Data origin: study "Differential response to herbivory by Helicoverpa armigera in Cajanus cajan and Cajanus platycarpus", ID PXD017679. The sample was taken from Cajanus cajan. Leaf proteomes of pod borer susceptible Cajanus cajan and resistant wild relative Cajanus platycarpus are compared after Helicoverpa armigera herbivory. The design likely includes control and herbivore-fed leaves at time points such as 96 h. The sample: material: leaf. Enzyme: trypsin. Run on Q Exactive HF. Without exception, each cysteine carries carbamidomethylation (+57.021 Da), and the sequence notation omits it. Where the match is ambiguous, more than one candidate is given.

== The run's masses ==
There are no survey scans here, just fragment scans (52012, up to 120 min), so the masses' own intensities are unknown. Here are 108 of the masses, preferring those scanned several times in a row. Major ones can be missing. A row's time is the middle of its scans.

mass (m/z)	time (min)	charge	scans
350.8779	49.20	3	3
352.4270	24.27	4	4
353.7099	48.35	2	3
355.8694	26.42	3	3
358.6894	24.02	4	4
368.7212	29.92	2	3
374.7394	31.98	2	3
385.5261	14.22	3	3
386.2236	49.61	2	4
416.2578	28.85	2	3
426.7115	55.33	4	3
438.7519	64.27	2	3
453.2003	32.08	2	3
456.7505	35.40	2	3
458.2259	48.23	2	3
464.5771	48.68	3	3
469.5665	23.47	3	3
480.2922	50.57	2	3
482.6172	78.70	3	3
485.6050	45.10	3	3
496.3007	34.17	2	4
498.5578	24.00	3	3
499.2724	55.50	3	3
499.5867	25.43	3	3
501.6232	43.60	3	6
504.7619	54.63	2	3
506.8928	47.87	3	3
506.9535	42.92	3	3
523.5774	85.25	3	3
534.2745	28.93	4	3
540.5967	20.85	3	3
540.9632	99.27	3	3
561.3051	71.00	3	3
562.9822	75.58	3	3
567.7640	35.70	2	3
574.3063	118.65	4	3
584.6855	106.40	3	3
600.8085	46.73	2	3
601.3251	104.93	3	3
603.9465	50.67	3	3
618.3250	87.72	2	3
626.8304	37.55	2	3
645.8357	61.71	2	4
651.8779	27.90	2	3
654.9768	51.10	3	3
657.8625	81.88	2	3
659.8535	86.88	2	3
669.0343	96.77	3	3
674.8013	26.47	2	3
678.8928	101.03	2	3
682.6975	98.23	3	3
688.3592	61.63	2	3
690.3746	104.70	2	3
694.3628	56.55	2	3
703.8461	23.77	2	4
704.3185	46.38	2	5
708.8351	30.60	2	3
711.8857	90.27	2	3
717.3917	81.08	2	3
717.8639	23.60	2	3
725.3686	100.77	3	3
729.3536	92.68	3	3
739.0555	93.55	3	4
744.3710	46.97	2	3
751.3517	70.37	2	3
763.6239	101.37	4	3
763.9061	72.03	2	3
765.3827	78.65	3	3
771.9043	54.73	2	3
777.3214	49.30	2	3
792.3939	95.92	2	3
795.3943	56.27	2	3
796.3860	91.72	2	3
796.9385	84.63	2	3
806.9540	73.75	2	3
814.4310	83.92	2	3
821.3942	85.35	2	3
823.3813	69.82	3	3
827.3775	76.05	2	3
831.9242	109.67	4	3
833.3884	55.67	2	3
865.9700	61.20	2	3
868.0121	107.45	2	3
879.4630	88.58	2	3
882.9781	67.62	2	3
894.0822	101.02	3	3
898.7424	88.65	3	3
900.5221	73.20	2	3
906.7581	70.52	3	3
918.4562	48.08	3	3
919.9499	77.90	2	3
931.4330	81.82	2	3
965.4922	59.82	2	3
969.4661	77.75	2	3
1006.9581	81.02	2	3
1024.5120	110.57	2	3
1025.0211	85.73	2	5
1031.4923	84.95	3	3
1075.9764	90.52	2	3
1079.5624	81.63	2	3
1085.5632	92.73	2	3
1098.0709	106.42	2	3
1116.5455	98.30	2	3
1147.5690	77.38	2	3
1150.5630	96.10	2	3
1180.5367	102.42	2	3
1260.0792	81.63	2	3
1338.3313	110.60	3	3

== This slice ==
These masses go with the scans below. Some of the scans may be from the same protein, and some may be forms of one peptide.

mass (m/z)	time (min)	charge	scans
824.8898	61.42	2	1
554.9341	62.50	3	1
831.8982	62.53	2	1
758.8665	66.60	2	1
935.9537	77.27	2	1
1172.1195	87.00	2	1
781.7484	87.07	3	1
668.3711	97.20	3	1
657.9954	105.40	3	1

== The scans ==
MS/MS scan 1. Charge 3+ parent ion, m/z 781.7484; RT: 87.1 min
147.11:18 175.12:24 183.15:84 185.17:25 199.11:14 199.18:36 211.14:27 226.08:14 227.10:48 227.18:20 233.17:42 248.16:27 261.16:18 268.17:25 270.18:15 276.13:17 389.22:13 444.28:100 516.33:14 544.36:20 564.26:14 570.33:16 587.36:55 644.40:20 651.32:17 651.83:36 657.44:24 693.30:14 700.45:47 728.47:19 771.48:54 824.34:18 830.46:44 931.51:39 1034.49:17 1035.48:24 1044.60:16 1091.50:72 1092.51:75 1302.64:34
Best hit: LLEGDALSVDQSALTGESLPVTK
Match probability: 0.90
Source protein: Plasma membrane ATPase (KK1_003481, A0A151SR02)
Assignments: 147.11 [y(1)], 199.18 [a(2)], 227.18 [b(2)], 248.16 [y(2)], 270.18 [y(5)-H2O++], 444.28 [y(4)], 644.40 [y(6)], 830.46 [y(8)], 931.51 [y(9)], 1044.60 [y(10)]

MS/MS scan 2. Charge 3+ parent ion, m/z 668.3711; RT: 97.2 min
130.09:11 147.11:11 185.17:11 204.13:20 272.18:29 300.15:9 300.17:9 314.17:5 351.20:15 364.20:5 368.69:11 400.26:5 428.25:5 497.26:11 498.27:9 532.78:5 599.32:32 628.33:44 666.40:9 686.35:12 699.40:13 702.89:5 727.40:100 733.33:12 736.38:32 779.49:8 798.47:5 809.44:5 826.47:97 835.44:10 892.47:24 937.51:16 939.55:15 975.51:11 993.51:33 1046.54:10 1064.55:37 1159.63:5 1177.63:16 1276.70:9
Best hit: KGEIEAVVIATGVHTFFGK
Match probability: 0.99
Source protein: Plasma membrane ATPase (KK1_003481, A0A151SR02)
Assignments: 130.09 [y(1)-NH3], 147.11 [y(1)], 204.13 [y(2)], 300.15 [int(GEI)], 314.17 [int(IEA)], 351.20 [y(3)], 364.20 [b(7)++], 368.69 [y(6)++], 400.26 [a(4)], 428.25 [b(4)], 497.26 [y(9)++], 498.27 [y(4)], 532.78 [y(10)++], 599.32 [y(5)], 628.33 [b(6)], 699.40 [a(7)], 702.89 [b(14)++], 727.40 [b(7)], 736.38 [y(6)], 798.47 [a(8)], 809.44 [b(8)-NH3], 826.47 [b(8)], 835.44 [y(7)], 892.47 [y(8)], 939.55 [b(9)], 975.51 [y(9)-H2O], 993.51 [y(9)], 1046.54 [y(10)-H2O], 1064.55 [y(10)], 1159.63 [y(11)-H2O], 1177.63 [y(11)], 1276.70 [y(12)]

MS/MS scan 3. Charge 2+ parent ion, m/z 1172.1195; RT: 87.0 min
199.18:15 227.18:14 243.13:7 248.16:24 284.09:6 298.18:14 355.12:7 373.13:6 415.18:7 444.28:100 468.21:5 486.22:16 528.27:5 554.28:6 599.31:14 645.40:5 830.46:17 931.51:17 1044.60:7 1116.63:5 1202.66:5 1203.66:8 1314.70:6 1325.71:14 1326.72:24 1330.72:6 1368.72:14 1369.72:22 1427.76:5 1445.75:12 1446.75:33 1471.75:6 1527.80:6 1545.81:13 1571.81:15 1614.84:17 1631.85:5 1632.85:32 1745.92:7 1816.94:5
Same neutral mass as scan 1, at another charge and at about the same time. Recurring here: scan 1's b(2), y(2), y(4), y(8), y(9) and y(10).
Best hit: LLEGDALSVDQSALTGESLPVTK
Match probability: 0.99
Source protein: Plasma membrane ATPase (KK1_003481, A0A151SR02)
Assignments: 199.18 [a(2)], 227.18 [b(2)], 243.13 [int(LE)], 248.16 [y(2)], 298.18 [int(SLP)], 373.13 [int(EGDA)], 415.18 [int(LEGD)], 444.28 [y(4)], 528.27 [b(5)], 599.31 [b(6)], 830.46 [y(8)], 931.51 [y(9)], 1044.60 [y(10)], 1202.66 [y(12)], 1330.72 [y(13)], 1445.75 [y(14)], 1527.80 [y(15)-NH3], 1614.84 [y(16)-NH3], 1631.85 [y(16)]

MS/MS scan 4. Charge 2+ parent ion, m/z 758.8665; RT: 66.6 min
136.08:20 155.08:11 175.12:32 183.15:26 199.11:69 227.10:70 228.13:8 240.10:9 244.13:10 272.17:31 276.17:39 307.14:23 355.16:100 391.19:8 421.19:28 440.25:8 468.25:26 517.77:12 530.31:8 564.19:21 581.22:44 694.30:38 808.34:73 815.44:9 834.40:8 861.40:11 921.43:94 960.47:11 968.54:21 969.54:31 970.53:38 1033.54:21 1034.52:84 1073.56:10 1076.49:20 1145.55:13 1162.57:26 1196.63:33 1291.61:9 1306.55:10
Best hit: GAPEQILNLCNCK
Match probability: 0.99
Source protein: Plasma membrane ATPase (KK1_003481, A0A151SR02)
Assignments: 199.11 [int(PE-CO)], 227.10 [int(PE)], 228.13 [int(LN)], 307.14 [y(2)], 355.16 [b(4)], 421.19 [y(3)], 468.25 [int(PEQI)], 564.19 [y(4)-NH3], 581.22 [y(4)], 694.30 [y(5)], 808.34 [y(6)], 921.43 [y(7)], 1034.52 [y(8)], 1145.55 [y(9)-NH3], 1162.57 [y(9)], 1291.61 [y(10)]

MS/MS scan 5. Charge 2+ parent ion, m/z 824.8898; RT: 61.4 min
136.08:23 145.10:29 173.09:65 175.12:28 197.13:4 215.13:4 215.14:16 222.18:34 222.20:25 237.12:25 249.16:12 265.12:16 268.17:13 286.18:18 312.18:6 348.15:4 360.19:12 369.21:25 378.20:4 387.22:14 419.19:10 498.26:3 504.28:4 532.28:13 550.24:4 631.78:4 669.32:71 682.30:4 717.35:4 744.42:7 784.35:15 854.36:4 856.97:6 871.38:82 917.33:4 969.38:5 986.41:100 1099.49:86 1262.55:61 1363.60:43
Best hit: TALTYIDSDGNWHR
Match probability: 0.98
Source protein: Plasma membrane ATPase (KK1_003481, A0A151SR02)
Assignments: 136.08 [immonium Y], 145.10 [a(2)], 173.09 [b(2)], 175.12 [y(1)], 197.13 [int(LT-H2O)], 215.14 [int(LT)], 237.12 [int(TY-CO)], 265.12 [int(TY)], 268.17 [b(3)-H2O], 286.18 [b(3)], 312.18 [y(2)], 360.19 [int(LTY-H2O)], 369.21 [b(4)-H2O], 378.20 [int(LTY)], 387.22 [b(4)], 498.26 [y(3)], 532.28 [b(5)-H2O], 550.24 [y(9)++], 631.78 [y(10)++], 669.32 [y(5)], 682.30 [y(11)++], 784.35 [y(6)], 854.36 [y(7)-NH3], 871.38 [y(7)], 969.38 [y(8)-NH3], 986.41 [y(8)], 1099.49 [y(9)], 1262.55 [y(10)], 1363.60 [y(11)]

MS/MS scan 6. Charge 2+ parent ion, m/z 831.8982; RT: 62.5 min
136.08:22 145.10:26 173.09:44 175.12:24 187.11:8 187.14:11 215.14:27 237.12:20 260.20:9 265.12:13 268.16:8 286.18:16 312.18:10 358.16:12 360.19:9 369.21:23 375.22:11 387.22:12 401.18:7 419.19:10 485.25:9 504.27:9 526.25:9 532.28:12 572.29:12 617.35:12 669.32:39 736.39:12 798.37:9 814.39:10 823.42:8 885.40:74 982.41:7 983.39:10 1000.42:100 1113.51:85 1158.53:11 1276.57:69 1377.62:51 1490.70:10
Best hit: unidentified

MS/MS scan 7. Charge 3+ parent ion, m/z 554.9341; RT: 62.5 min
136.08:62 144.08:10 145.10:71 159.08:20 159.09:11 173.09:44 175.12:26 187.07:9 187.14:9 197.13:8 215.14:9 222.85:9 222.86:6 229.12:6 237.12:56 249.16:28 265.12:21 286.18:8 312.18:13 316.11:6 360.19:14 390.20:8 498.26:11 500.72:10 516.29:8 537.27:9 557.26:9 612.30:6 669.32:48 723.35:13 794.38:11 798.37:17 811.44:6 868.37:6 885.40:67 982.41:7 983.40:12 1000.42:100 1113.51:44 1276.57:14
Best hit: no peptide assigned

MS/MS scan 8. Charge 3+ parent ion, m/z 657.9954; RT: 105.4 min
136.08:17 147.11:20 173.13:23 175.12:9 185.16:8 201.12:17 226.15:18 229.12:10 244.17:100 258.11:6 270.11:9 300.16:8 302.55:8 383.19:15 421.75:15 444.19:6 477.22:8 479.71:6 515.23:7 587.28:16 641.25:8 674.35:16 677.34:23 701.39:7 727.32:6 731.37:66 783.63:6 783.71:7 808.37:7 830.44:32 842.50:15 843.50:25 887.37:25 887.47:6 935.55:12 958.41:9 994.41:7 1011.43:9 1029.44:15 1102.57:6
Best hit: TENQDAIDAAIVGMLADPK
Match probability: 0.90
Source protein: Plasma membrane ATPase (KK1_003481, A0A151SR02)
Assignments: 147.11 [y(1)], 201.12 [int(ID-CO)], 226.15 [y(2)-H2O], 229.12 [int(ID)], 244.17 [y(2)], 258.11 [int(DAA)], 300.16 [int(DAI)], 641.25 [b(6)-H2O], 674.35 [y(6)], 731.37 [y(7)], 830.44 [y(8)], 887.37 [b(8)], 958.41 [b(9)], 1011.43 [b(10)-H2O], 1029.44 [b(10)]

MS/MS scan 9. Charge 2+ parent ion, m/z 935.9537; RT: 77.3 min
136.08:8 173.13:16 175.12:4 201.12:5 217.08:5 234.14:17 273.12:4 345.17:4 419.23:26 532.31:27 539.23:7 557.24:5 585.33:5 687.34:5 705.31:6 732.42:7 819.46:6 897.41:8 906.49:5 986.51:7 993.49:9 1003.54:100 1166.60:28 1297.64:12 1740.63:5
Best hit: LGMGTNMYPSSSLLGQSK
Match probability: 0.99
Source protein: Plasma membrane ATPase (KK1_003481, A0A151SR02)
Assignments: 136.08 [immonium Y], 173.13 [int(SL-CO)], 201.12 [int(SL)], 234.14 [y(2)], 273.12 [int(GTN)], 345.17 [y(3)-NH3], 419.23 [y(4)], 532.31 [y(5)], 557.24 [b(6)-NH3], 585.33 [int(PSSSLL)], 705.31 [b(7)], 732.42 [y(7)], 819.46 [y(8)], 906.49 [y(9)], 986.51 [y(10)-NH3], 1003.54 [y(10)], 1166.60 [y(11)], 1297.64 [y(12)]

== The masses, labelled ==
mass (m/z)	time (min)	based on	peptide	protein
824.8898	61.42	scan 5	TALTYIDSDGNWHR	Plasma membrane ATPase (A0A151SR02)
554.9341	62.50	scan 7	unassigned	-
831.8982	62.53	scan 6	unassigned	-
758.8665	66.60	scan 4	GAPEQILNLCNCK	Plasma membrane ATPase (A0A151SR02)
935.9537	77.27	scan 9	LGMGTNMYPSSSLLGQSK	Plasma membrane ATPase (A0A151SR02)
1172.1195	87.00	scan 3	LLEGDALSVDQSALTGESLPVTK	Plasma membrane ATPase (A0A151SR02)
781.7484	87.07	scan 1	LLEGDALSVDQSALTGESLPVTK	Plasma membrane ATPase (A0A151SR02)
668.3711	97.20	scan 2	KGEIEAVVIATGVHTFFGK	Plasma membrane ATPase (A0A151SR02)
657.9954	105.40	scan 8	TENQDAIDAAIVGMLADPK	Plasma membrane ATPase (A0A151SR02)

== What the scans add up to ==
- Scans 1, 2, 3, 4, 5, 8 and 9: 6 peptides of Plasma membrane ATPase (KK1_003481, A0A151SR02). These scans cover residues 170-192, 206-224, 261-279, 300-313, 317-329 and 418-435 of its 842 residues.